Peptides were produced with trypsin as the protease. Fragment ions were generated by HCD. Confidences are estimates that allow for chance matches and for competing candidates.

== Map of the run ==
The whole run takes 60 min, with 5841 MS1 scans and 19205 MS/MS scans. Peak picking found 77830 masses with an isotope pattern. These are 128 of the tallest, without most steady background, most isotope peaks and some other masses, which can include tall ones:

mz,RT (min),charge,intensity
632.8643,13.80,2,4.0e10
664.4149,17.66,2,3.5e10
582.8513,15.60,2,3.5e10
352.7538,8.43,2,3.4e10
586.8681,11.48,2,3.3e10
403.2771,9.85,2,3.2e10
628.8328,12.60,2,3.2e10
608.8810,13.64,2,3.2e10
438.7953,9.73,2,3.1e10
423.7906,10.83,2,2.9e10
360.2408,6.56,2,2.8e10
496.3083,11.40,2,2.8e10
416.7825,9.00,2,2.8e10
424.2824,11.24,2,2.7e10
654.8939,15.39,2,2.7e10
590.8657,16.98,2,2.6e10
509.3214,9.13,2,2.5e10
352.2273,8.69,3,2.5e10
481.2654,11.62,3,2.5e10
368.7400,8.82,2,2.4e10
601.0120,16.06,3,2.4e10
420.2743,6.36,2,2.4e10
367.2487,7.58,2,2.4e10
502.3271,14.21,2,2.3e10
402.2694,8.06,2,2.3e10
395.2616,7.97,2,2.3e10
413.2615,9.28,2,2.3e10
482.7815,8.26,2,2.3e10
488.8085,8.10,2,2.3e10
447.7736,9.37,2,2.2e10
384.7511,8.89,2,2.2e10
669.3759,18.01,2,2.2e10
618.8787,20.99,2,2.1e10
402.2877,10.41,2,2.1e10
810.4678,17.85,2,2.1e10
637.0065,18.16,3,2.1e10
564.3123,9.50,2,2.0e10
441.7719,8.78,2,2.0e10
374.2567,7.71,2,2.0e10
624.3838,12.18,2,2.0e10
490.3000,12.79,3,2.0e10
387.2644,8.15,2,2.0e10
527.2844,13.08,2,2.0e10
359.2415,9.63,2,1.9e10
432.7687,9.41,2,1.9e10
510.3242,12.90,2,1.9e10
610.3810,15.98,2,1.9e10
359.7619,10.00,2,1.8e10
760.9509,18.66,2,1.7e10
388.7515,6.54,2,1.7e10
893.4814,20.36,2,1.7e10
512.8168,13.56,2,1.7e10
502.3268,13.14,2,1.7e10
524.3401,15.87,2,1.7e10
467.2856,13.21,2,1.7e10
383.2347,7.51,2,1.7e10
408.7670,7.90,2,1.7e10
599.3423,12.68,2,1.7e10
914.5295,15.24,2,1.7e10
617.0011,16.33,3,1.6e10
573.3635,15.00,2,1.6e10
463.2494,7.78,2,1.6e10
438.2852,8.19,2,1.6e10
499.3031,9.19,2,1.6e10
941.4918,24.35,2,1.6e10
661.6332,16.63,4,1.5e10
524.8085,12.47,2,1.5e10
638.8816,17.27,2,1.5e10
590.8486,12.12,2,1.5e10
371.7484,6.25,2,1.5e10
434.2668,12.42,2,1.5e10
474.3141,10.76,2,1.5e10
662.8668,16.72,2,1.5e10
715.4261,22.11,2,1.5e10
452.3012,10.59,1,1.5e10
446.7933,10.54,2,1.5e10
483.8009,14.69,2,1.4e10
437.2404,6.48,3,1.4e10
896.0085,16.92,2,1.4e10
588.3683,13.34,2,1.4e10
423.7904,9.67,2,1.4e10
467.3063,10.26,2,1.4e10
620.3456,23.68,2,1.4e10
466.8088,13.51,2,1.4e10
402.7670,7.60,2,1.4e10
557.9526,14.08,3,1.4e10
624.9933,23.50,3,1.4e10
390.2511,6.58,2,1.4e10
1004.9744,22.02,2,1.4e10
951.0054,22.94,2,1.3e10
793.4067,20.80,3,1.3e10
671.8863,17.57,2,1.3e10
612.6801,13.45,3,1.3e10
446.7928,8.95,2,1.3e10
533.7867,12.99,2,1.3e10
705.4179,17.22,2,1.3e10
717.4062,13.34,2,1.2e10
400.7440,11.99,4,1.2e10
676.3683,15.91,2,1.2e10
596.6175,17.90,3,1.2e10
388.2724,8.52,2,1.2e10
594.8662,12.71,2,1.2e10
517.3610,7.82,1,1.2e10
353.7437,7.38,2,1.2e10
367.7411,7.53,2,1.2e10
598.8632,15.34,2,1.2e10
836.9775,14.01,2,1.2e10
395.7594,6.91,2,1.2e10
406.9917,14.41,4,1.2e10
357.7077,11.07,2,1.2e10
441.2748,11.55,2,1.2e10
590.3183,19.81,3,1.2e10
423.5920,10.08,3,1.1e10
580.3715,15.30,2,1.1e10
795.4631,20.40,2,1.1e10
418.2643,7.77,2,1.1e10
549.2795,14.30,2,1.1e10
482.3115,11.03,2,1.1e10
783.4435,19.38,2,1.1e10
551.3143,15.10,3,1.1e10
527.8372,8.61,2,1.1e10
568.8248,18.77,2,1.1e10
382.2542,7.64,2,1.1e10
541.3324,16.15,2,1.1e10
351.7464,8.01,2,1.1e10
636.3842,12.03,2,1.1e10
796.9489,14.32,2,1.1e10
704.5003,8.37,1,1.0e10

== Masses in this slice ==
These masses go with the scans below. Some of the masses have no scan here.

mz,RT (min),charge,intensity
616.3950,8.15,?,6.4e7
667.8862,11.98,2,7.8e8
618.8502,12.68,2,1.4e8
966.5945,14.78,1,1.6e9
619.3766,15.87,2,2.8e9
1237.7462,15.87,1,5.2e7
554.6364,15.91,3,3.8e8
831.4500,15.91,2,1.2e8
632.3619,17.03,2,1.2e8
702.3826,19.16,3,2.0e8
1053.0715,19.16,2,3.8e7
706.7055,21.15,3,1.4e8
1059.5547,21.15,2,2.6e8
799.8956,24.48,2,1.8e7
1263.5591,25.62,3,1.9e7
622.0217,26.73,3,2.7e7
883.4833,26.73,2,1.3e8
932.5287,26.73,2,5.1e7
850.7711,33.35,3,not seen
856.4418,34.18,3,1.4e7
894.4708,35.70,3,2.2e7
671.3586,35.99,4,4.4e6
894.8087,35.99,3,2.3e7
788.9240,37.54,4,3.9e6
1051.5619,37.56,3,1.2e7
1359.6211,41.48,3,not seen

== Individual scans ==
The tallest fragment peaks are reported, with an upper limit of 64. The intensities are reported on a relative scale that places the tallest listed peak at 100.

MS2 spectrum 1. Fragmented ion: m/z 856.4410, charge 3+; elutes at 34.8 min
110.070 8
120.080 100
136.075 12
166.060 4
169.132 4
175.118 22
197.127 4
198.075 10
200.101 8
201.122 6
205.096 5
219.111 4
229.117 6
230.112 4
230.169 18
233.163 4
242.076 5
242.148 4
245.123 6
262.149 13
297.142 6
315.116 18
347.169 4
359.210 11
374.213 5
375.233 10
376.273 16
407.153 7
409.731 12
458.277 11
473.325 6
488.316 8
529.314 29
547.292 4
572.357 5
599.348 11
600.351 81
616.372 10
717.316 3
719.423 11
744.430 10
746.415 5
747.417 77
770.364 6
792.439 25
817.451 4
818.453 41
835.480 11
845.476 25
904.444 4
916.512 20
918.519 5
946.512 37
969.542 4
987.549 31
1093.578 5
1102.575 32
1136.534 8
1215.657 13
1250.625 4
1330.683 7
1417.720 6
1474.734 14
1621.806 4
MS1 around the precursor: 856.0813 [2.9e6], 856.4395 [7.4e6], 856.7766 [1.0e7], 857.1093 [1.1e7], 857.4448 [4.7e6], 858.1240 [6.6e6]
Assigned peaks: 175.118 -> y1 | 262.149 -> y2 | 375.233 -> y3 | 488.316 -> y4 | 616.372 -> y5 | 744.430 -> y6 | 845.476 -> y7 | 916.512 -> y8 | 987.549 -> y9 | 1102.575 -> y10 | 1215.657 -> y11 | 1330.683 -> y12 | 1417.720 -> y13 | 1474.734 -> y14 | 1621.806 -> y15 | 359.210 -> b1 | 458.277 -> b2 | 529.314 -> b3 | 600.351 -> b4 | 747.417 -> b5 | 818.453 -> b6 | 946.512 -> b7 | 1093.578 -> b8 | 245.123 -> y2-17 | 599.348 -> y5-17 | 969.542 -> y9-18 | 572.357 -> a4 | 719.423 -> a5 | 918.519 -> a7 | 200.101 -> AQ internal | 201.122 -> LS internal | 205.096 -> FG internal | 219.111 -> AF internal | 229.117 -> DL internal | 230.112 -> TQ internal | 242.148 -> QL internal | 347.169 -> FAQ internal | 407.153 -> FGSD internal | 120.080 -> immonium F | 230.169 -> intact tag
Best match: (tmt)-EVAAFAQFGSDLDAATQQLLSR, 99%

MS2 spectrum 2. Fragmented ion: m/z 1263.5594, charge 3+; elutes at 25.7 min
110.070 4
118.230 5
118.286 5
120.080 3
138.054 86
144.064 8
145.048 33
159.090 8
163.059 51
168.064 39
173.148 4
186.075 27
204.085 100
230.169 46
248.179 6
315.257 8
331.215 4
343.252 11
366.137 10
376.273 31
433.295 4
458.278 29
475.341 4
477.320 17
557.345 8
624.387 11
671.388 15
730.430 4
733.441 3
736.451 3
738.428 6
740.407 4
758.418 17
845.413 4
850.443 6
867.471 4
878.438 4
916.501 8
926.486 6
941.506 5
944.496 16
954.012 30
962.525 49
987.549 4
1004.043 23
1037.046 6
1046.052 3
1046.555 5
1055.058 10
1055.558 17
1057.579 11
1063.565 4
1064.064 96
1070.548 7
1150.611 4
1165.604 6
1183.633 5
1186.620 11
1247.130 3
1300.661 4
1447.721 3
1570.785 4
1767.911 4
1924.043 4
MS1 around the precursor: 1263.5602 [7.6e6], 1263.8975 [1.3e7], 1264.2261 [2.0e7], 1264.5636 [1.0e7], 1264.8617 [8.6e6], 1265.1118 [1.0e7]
Assigned peaks: 376.273 -> y1 | 477.320 -> y2 | 624.387 -> y3 | 738.428 -> y4 | 867.471 -> y5 | 343.252 -> b1 | 458.278 -> b2 | 557.345 -> b3 | 671.388 -> b4 | 758.418 -> b5 | 944.496 -> b6 | 1057.579 -> b7 | 1186.620 -> b8 | 1300.661 -> b9 | 1447.721 -> b10 | 850.443 -> y5-17 | 740.407 -> b5-18 | 926.486 -> b6-18 | 315.257 -> a1 | 916.501 -> a6 | 138.054 -> oxonium HexNAc fragment | 144.064 -> oxonium HexNAc fragment | 168.064 -> oxonium HexNAc-2H2O | 186.075 -> oxonium HexNAc-H2O | 204.085 -> oxonium HexNAc | 366.137 -> oxonium HexHexNAc | 962.525 -> Y0^2 | 1064.064 -> Y1^2 | 1165.604 -> Y2^2 | 1924.043 -> Y0 | 120.080 -> immonium F | 159.090 -> immonium W | 230.169 -> intact tag
Best match: (tmt)-IDVNSWIENFTK(tmt) with an N-glycan of about 1865 Da, composition not settled, 90%

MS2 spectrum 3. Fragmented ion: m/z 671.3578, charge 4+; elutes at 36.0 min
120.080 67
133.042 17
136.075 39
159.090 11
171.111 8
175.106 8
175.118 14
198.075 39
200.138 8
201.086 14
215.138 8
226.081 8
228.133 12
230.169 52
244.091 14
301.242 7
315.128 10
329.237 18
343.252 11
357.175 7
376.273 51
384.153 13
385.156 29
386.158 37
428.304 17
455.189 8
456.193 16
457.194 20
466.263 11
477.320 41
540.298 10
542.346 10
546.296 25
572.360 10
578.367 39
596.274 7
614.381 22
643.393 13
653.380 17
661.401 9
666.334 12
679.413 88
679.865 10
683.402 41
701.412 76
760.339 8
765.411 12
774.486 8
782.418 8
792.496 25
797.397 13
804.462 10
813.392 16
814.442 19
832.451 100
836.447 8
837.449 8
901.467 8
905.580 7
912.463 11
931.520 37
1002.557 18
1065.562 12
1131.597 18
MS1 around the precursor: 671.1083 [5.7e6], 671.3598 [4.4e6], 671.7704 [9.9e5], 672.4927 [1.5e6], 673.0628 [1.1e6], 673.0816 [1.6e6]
Assigned peaks: 376.273 -> y1 | 477.320 -> y2 | 578.367 -> y3 | 679.413 -> y4 | 792.496 -> y5 | 905.580 -> y6 | 329.237 -> b1 | 428.304 -> b2 | 614.381 -> b3 | 701.412 -> b4 | 832.451 -> b5 | 931.520 -> b6 | 1002.557 -> b7 | 1131.597 -> b8 | 661.401 -> y4-18 | 774.486 -> y5-18 | 683.402 -> b4-18 | 814.442 -> b5-18 | 301.242 -> a1 | 804.462 -> a5 | 171.111 -> VA internal | 200.138 -> NL-28 internal | 201.086 -> AE internal | 215.138 -> IT internal | 226.081 -> EN-18 internal | 228.133 -> NL internal | 244.091 -> EN internal | 315.128 -> AEN internal | 357.175 -> ENL internal | 133.042 -> immonium C(cam) | 159.090 -> immonium W | 230.169 -> intact tag
Best match: (tmt)-VVWSMVAENLEEC(cam)IITTTK(tmt) isolated at M+1, 99%

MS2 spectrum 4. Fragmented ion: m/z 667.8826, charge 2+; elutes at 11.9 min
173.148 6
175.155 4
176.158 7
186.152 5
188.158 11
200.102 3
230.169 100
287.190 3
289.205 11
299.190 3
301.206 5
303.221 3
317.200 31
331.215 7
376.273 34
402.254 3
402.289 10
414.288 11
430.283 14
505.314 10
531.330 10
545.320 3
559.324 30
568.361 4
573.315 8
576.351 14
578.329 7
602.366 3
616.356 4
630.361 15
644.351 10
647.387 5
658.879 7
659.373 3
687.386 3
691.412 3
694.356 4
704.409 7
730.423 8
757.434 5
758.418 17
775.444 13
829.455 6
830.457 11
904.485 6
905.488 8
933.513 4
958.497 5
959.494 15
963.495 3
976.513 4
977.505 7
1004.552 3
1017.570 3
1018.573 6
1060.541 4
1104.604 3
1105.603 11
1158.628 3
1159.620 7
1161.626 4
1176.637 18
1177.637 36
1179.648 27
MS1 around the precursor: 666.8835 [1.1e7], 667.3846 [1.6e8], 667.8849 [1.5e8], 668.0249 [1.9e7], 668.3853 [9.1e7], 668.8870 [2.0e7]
Assigned peaks: 376.273 -> y1 | 505.314 -> y2 | 576.351 -> y3 | 704.409 -> y4 | 775.444 -> y5 | 904.485 -> y6 | 1017.570 -> y7 | 317.200 -> b1 | 430.283 -> b2 | 559.324 -> b3 | 630.361 -> b4 | 758.418 -> b5 | 829.455 -> b6 | 958.497 -> b7 | 687.386 -> y4-17 | 757.434 -> y5-18 | 289.205 -> a1 | 402.289 -> a2 | 531.330 -> a3 | 602.366 -> a4 | 730.423 -> a5 | 230.169 -> intact tag | 830.457 -> b6 isotope | 905.488 -> y6 isotope | 1018.573 -> y7 isotope
Best match: (tmt)-SLEAQAEK(tmt) isolated at M+1, 90%
Looks chimeric with: (tmt)-TAGNALSDK(tmt) [z=2] - 402.254 -> b2 | 573.315 -> b4 | 578.329 -> y3 | 644.351 -> b5 | 691.412 -> y4 | 933.513 -> y7 | 959.494 -> b8 | 1004.552 -> y8

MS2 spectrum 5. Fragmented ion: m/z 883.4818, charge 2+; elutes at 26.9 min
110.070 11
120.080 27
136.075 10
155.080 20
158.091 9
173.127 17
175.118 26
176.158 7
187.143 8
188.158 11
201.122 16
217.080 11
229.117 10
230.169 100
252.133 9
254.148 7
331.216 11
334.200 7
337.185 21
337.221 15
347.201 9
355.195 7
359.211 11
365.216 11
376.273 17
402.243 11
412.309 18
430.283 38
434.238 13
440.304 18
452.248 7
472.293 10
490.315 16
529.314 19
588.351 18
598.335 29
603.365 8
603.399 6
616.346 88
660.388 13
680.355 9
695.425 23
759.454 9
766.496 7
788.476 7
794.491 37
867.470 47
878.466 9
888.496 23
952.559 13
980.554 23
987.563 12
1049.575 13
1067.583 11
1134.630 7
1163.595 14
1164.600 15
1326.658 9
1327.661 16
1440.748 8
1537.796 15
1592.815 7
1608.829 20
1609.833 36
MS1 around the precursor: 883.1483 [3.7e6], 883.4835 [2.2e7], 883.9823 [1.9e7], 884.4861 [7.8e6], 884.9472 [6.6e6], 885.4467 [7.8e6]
Assigned peaks: 175.118 -> y1 | 347.201 -> y3 | 878.466 -> y8 | 1163.595 -> y11 | 1326.658 -> y12 | 440.304 -> b2 | 603.365 -> b3 | 660.388 -> b4 | 759.454 -> b5 | 888.496 -> b6 | 987.563 -> b7 | 1134.630 -> b8 | 158.091 -> y1-17 | 412.309 -> a2 | 120.080 -> immonium F | 136.075 -> immonium Y | 230.169 -> intact tag | 1164.600 -> y11 isotope
Best match: (tmt)-PLYGVEVFVGETAR, 99%

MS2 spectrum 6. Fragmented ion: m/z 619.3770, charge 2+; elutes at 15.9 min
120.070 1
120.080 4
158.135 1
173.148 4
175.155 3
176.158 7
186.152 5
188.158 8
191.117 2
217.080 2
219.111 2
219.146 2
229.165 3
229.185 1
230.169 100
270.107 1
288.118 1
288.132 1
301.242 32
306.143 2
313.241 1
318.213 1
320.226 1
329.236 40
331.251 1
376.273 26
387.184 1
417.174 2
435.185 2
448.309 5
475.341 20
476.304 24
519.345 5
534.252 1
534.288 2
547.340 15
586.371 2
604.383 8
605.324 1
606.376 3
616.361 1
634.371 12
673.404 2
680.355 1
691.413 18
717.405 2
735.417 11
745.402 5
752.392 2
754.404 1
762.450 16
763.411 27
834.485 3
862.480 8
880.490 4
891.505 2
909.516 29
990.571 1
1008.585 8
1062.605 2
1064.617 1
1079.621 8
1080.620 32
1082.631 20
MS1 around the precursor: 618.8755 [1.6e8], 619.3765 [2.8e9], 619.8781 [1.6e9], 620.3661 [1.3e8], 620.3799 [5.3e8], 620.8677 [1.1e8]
Assigned peaks: 376.273 -> y1 | 475.341 -> y2 | 604.383 -> y3 | 691.413 -> y4 | 762.450 -> y5 | 909.516 -> y6 | 329.236 -> b1 | 476.304 -> b2 | 547.340 -> b3 | 634.371 -> b4 | 763.411 -> b5 | 862.480 -> b6 | 586.371 -> y3-18 | 673.404 -> y4-18 | 891.505 -> y6-18 | 616.361 -> b4-18 | 745.402 -> b5-18 | 301.242 -> a1 | 448.309 -> a2 | 519.345 -> a3 | 606.376 -> a4 | 735.417 -> a5 | 834.485 -> a6 | 191.117 -> FA-28 internal | 217.080 -> SE internal | 219.111 -> FA internal | 270.107 -> ASE-18 internal | 288.118 -> ASE internal | 288.132 -> FAS-18 internal | 306.143 -> FAS internal | 387.184 -> ASEV internal | 435.185 -> FASE internal | 120.080 -> immonium F | 230.169 -> intact tag
Best match: (tmt)-VFASEVK(tmt), 99%

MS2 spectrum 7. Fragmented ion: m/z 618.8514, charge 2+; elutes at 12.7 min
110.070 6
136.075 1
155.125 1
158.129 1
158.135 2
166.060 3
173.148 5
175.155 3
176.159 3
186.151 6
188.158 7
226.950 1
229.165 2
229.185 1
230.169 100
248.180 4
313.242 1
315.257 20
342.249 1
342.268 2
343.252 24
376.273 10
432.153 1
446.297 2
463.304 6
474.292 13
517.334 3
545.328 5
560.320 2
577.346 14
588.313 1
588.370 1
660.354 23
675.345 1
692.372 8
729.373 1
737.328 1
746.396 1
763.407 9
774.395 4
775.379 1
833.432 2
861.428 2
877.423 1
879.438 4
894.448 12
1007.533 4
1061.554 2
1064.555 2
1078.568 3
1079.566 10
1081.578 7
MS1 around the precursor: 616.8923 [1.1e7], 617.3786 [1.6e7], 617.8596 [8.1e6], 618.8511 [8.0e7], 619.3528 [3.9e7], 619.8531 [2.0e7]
Assigned peaks: 376.273 -> y1 | 463.304 -> y2 | 577.346 -> y3 | 692.372 -> y4 | 763.407 -> y5 | 894.448 -> y6 | 343.252 -> b1 | 474.292 -> b2 | 545.328 -> b3 | 660.354 -> b4 | 774.395 -> b5 | 861.428 -> b6 | 560.320 -> y3-17 | 675.345 -> y4-17 | 877.423 -> y6-17 | 315.257 -> a1 | 446.297 -> a2 | 517.334 -> a3 | 746.396 -> a5 | 833.432 -> a6 | 432.153 -> MADN internal | 230.169 -> intact tag
Best match: (tmt)-IMADNSK(tmt), 99%

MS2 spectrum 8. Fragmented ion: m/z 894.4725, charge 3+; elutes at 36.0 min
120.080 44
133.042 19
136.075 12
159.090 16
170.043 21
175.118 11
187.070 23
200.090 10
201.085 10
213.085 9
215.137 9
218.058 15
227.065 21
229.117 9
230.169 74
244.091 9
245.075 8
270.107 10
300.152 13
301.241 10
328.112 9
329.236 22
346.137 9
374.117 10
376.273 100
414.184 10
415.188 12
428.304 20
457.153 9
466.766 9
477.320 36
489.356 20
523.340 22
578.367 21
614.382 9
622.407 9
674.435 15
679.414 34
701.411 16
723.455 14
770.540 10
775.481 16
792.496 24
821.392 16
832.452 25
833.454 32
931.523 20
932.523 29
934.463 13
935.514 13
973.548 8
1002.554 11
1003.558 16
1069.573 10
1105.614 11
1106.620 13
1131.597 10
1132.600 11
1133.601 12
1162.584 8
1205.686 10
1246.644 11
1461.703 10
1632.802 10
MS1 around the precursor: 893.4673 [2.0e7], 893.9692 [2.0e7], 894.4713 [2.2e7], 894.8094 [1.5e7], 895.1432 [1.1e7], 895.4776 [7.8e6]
Assigned peaks: 376.273 -> y1 | 477.320 -> y2 | 578.367 -> y3 | 679.414 -> y4 | 792.496 -> y5 | 329.236 -> b1 | 428.304 -> b2 | 614.382 -> b3 | 701.411 -> b4 | 832.452 -> b5 | 931.523 -> b6 | 1002.554 -> b7 | 1131.597 -> b8 | 301.241 -> a1 | 300.152 -> VAE internal | 133.042 -> immonium C(cam) | 159.090 -> immonium W | 230.169 -> intact tag | 1132.600 -> b8 isotope | 1133.601 -> b8 2nd isotope
Best match: (tmt)-VVWSMVAENLEEC(cam)IITTTK(tmt), 99%

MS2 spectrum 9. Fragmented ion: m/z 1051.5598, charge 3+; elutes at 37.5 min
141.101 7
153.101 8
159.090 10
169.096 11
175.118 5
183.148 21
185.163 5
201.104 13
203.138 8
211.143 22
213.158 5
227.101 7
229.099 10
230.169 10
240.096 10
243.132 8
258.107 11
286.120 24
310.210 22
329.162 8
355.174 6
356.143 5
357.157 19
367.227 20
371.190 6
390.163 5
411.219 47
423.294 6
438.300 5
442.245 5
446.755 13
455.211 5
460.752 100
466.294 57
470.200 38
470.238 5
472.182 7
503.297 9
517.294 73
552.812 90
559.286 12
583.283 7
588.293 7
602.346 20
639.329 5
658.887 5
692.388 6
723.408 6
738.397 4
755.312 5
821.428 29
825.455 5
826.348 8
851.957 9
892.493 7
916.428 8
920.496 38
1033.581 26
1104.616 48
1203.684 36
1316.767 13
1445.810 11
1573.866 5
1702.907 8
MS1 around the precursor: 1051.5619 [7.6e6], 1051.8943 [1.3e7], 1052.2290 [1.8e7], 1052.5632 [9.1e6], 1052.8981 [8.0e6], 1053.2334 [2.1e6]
Assigned peaks: 203.138 -> y2 | 559.286 -> y6 | 367.227 -> b1 | 466.294 -> b2 | 692.388 -> b4 | 821.428 -> b5 | 411.219 -> b5^2 | 920.496 -> b6 | 460.752 -> b6^2 | 1033.581 -> b7 | 517.294 -> b7^2 | 1104.616 -> b8 | 552.812 -> b8^2 | 1203.684 -> b9 | 602.346 -> b9^2 | 1316.767 -> b10 | 658.887 -> b10^2 | 1445.810 -> b11 | 723.408 -> b11^2 | 1573.866 -> b12 | 1702.907 -> b13 | 851.957 -> b13^2 | 438.300 -> a2 | 141.101 -> PA-28 internal | 169.096 -> PA internal | 183.148 -> PI-28 internal | 185.163 -> VL-28 internal | 201.104 -> PM-28 internal | 211.143 -> PI internal | 213.158 -> VL internal | 227.101 -> PE internal | 229.099 -> PM internal | 240.096 -> EQ-18 internal | 243.132 -> LE internal | 258.107 -> EQ internal | 286.120 -> PMG internal | 310.210 -> PIV internal | 355.174 -> PAW internal | 356.143 -> PEE internal | 357.157 -> PMGA internal | 371.190 -> LEQ internal | 423.294 -> PIVL internal | 455.211 -> VPEE internal | 470.200 -> PAWD internal | 470.238 -> PMGAL internal | 639.329 -> PEEVLA internal | 159.090 -> immonium W | 230.169 -> intact tag
Best match: (tmt)-HVPEEVLAVLEQEPIVLPAWDPMGALA, 99%

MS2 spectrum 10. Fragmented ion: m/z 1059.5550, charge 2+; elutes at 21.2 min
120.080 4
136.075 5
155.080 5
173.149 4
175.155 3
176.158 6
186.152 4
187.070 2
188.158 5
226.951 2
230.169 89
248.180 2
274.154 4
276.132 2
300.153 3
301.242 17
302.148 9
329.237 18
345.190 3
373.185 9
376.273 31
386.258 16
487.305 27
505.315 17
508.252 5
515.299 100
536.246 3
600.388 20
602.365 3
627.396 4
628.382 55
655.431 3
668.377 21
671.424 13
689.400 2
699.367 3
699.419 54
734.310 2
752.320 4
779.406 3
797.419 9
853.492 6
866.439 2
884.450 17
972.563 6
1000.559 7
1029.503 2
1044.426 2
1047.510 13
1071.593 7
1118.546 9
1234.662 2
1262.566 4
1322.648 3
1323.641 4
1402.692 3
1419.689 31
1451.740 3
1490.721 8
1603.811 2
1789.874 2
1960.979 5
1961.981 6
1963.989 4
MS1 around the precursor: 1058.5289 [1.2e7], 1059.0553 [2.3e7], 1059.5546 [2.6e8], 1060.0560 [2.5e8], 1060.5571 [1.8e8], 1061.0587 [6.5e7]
Assigned peaks: 376.273 -> y1 | 505.315 -> y2 | 668.377 -> y3 | 797.419 -> y4 | 884.450 -> y5 | 1047.510 -> y6 | 1118.546 -> y7 | 1322.648 -> y9 | 1419.689 -> y10 | 1490.721 -> y11 | 1603.811 -> y12 | 1789.874 -> y14 | 329.237 -> b1 | 386.258 -> b2 | 515.299 -> b3 | 628.382 -> b4 | 699.419 -> b5 | 853.492 -> b7 | 1000.559 -> b8 | 1071.593 -> b9 | 1234.662 -> b10 | 779.406 -> y4-18 | 866.439 -> y5-18 | 1029.503 -> y6-18 | 301.242 -> a1 | 487.305 -> a3 | 600.388 -> a4 | 671.424 -> a5 | 972.563 -> a8 | 155.080 -> PG internal | 187.070 -> GE internal | 276.132 -> GFA internal | 300.153 -> GEI internal | 302.148 -> PGF internal | 373.185 -> APGF internal | 536.246 -> PGFAY internal | 120.080 -> immonium F | 136.075 -> immonium Y | 230.169 -> intact tag | 1323.641 -> y9 isotope
Best match: (tmt)-VGEIAPGFAYSEYEK(tmt), 99%

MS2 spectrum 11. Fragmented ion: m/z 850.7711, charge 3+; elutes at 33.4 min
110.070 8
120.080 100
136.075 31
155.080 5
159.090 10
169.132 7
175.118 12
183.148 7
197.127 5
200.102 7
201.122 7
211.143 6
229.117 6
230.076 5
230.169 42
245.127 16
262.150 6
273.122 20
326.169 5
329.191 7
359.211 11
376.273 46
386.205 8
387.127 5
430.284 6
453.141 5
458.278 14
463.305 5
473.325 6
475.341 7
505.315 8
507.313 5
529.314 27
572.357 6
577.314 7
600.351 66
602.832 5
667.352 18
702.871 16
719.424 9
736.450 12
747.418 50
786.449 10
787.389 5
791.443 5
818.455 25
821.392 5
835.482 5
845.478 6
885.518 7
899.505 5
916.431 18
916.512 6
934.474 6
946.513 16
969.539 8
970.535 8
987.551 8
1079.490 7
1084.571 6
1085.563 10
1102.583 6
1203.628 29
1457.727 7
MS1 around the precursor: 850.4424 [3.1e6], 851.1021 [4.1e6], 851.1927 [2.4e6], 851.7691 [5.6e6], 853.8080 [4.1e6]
Assigned peaks: nothing assigned
Best match: unknown

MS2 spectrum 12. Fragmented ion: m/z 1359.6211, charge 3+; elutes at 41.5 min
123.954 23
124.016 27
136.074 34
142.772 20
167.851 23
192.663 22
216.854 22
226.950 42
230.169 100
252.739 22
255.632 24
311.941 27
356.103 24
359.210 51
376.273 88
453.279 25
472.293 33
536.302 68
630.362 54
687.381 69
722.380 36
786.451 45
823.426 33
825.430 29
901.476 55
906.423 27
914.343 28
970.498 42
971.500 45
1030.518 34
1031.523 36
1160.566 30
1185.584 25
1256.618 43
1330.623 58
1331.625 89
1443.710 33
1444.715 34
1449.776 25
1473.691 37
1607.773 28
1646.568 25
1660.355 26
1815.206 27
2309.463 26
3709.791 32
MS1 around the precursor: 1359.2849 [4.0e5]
Assigned peaks: 376.273 -> y1 | 536.302 -> y2 | 722.380 -> y3 | 823.426 -> y4 | 970.498 -> y5 | 1185.584 -> y7 | 1256.618 -> y8 | 359.210 -> b1 | 472.293 -> b2 | 630.362 -> b4 | 687.381 -> b5 | 786.451 -> b6 | 901.476 -> b7 | 1030.518 -> b8 | 1330.623 -> b11 | 1443.710 -> b12 | 136.074 -> immonium Y | 230.169 -> intact tag | 971.500 -> y5 isotope | 1031.523 -> b8 isotope | 1331.625 -> b11 isotope | 1444.715 -> b12 isotope
Best match: (tmt)-EISAGVDEQGN(deam)IYLGFDC(cam)QEM(ox)TDASQFTWC(cam)K(tmt) isolated at M+2, 75%; alternatively (tmt)-EISAGVDEQ(deam)GNIYLGFDC(cam)QEM(ox)TDASQFTWC(cam)K(tmt) isolated at M+2, 10%; alternatively something unlisted, 15%

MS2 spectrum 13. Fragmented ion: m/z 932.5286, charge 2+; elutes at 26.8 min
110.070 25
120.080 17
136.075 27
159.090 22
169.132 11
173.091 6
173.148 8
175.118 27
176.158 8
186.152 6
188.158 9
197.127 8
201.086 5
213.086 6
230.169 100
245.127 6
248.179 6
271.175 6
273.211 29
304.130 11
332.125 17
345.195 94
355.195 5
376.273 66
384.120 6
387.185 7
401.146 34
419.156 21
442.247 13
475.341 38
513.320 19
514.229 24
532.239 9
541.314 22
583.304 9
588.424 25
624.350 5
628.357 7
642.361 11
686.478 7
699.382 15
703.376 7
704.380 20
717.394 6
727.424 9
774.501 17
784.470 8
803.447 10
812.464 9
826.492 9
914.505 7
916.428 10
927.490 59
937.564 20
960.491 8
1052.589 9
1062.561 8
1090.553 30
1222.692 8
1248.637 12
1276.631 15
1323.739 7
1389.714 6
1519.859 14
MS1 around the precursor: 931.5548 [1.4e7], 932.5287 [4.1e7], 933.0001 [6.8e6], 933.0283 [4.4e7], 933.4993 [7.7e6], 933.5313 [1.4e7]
Assigned peaks: 376.273 -> y1 | 475.341 -> y2 | 588.424 -> y3 | 774.501 -> y4 | 937.564 -> y5 | 1052.589 -> y6 | 1222.692 -> y8 | 1323.739 -> y9 | 1519.859 -> y11 | 345.195 -> b1 | 442.247 -> b2 | 541.314 -> b3 | 642.361 -> b4 | 699.382 -> b5 | 812.464 -> b6 | 927.490 -> b7 | 1090.553 -> b8 | 1276.631 -> b9 | 1389.714 -> b10 | 624.350 -> b4-18 | 513.320 -> a3 | 784.470 -> a6 | 1062.561 -> a8 | 1248.637 -> a9 | 169.132 -> PV-28 internal | 197.127 -> PV internal | 355.195 -> PVTG internal | 387.185 -> TGLD internal | 583.304 -> PVTGLD internal | 136.075 -> immonium Y | 159.090 -> immonium W | 230.169 -> intact tag
Best match: (tmt)-DPVTGLDYWIVK(tmt), 99%

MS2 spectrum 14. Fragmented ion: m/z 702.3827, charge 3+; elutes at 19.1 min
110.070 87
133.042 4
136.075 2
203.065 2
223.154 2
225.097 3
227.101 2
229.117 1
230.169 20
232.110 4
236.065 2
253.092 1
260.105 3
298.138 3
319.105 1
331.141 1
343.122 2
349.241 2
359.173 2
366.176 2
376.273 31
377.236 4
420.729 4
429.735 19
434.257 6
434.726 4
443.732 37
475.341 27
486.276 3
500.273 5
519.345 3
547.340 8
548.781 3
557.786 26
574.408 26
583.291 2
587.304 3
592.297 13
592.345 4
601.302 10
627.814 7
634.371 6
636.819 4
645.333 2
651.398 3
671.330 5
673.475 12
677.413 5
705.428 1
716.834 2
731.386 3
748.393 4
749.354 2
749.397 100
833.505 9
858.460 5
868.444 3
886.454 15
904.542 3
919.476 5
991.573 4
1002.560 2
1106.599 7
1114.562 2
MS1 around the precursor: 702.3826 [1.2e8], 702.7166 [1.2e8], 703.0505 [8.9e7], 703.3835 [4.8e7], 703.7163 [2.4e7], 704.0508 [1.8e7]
Assigned peaks: 376.273 -> y1 | 475.341 -> y2 | 574.408 -> y3 | 673.475 -> y4 | 833.505 -> y5 | 904.542 -> y6 | 991.573 -> y7 | 1106.599 -> y8 | 377.236 -> b1 | 434.257 -> b2 | 547.340 -> b3 | 634.371 -> b4 | 749.397 -> b5 | 886.454 -> b6 | 443.732 -> b6^2 | 500.273 -> b7^2 | 1114.562 -> b8 | 557.786 -> b8^2 | 601.302 -> b9^2 | 636.819 -> b10^2 | 716.834 -> b11^2 | 731.386 -> b5-18 | 868.444 -> b6-18 | 434.726 -> b6-18^2 | 548.781 -> b8-18^2 | 592.297 -> b9-18^2 | 627.814 -> b10-18^2 | 349.241 -> a1 | 519.345 -> a3 | 858.460 -> a6 | 203.065 -> SD internal | 225.097 -> DH-28 internal | 229.117 -> ID internal | 232.110 -> C(cam)V-28 internal | 253.092 -> DH internal | 260.105 -> C(cam)V internal | 319.105 -> SAC(cam) internal | 331.141 -> AC(cam)V internal | 359.173 -> C(cam)VV internal | 366.176 -> DHI internal | 110.070 -> immonium H | 133.042 -> immonium C(cam) | 230.169 -> intact tag
Best match: (tmt)-FGISDHIDSAC(cam)VVVK(tmt), 99%

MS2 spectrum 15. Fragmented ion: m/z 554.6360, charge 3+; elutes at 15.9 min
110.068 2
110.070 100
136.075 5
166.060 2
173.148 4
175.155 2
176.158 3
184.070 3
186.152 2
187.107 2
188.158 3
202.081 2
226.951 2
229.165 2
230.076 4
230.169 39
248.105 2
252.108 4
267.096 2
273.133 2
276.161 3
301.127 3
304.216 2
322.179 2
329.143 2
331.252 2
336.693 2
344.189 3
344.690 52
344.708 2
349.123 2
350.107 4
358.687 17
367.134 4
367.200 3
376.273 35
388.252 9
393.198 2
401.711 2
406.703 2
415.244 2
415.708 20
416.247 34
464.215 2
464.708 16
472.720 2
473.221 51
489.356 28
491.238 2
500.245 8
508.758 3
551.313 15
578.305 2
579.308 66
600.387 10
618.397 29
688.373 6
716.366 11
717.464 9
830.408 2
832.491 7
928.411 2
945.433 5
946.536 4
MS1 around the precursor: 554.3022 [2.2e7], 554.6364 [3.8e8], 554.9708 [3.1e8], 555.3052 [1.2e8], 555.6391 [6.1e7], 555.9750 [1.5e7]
Assigned peaks: 376.273 -> y1 | 489.356 -> y2 | 618.397 -> y3 | 717.464 -> y4 | 832.491 -> y5 | 946.536 -> y6 | 416.247 -> b1 | 579.308 -> b2 | 716.366 -> b3 | 358.687 -> b3^2 | 830.408 -> b4 | 415.708 -> b4^2 | 945.433 -> b5 | 473.221 -> b5^2 | 600.387 -> y3-18 | 406.703 -> b4-18^2 | 928.411 -> b5-17 | 464.215 -> b5-18^2 | 464.708 -> b5-17^2 | 388.252 -> a1 | 551.313 -> a2 | 688.373 -> a3 | 202.081 -> ND-28 internal | 230.076 -> ND internal | 252.108 -> HN internal | 273.133 -> YH-28 internal | 301.127 -> YH internal | 329.143 -> NDV internal | 367.134 -> HND internal | 110.070 -> immonium H | 136.075 -> immonium Y | 230.169 -> intact tag
Best match: (tmt)-WYHNDVELK(tmt), 99%

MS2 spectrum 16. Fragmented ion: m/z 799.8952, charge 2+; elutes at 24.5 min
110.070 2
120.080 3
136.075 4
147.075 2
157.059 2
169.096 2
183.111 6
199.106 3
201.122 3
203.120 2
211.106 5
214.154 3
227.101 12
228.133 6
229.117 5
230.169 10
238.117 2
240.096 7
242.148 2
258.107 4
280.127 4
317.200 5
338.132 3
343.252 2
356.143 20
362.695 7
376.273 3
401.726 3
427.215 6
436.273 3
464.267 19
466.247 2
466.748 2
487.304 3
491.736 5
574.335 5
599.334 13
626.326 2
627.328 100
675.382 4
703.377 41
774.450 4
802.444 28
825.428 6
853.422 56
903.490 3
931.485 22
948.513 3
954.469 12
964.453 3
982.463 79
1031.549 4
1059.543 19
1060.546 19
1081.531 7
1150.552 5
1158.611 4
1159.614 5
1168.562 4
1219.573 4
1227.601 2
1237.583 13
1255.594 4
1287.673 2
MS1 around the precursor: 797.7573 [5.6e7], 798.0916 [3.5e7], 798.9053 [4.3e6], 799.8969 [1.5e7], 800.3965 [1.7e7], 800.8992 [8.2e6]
Assigned peaks: nothing assigned
Best match: no reliable match

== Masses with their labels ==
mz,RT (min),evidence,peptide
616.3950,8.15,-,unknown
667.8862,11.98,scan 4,(tmt)-SLEAQAEK(tmt) isolated at M+1
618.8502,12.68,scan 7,(tmt)-IMADNSK(tmt)
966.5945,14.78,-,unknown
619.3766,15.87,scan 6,(tmt)-VFASEVK(tmt)
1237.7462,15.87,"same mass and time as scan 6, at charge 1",(tmt)-VFASEVK(tmt)
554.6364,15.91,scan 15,(tmt)-WYHNDVELK(tmt)
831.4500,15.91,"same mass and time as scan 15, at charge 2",(tmt)-WYHNDVELK(tmt)
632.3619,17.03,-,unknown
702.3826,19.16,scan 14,(tmt)-FGISDHIDSAC(cam)VVVK(tmt)
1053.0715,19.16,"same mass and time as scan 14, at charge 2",(tmt)-FGISDHIDSAC(cam)VVVK(tmt)
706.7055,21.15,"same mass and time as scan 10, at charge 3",(tmt)-VGEIAPGFAYSEYEK(tmt)
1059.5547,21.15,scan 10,(tmt)-VGEIAPGFAYSEYEK(tmt)
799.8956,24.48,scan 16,unknown
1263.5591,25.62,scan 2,(tmt)-IDVNSWIENFTK(tmt) plus an N-glycan near 1865 Da; its composition is open
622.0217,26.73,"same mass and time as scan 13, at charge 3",(tmt)-DPVTGLDYWIVK(tmt)
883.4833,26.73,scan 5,(tmt)-PLYGVEVFVGETAR
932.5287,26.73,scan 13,(tmt)-DPVTGLDYWIVK(tmt)
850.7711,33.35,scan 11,unknown
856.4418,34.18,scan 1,(tmt)-EVAAFAQFGSDLDAATQQLLSR
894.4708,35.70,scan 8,(tmt)-VVWSMVAENLEEC(cam)IITTTK(tmt)
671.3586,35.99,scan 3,(tmt)-VVWSMVAENLEEC(cam)IITTTK(tmt) isolated at M+1
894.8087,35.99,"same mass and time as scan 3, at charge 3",(tmt)-VVWSMVAENLEEC(cam)IITTTK(tmt) isolated at M+1
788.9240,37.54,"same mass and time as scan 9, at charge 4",(tmt)-HVPEEVLAVLEQEPIVLPAWDPMGALA
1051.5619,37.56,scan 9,(tmt)-HVPEEVLAVLEQEPIVLPAWDPMGALA
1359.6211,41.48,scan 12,(tmt)-EISAGVDEQGN(deam)IYLGFDC(cam)QEM(ox)TDASQFTWC(cam)K(tmt) isolated at M+2 (uncertain)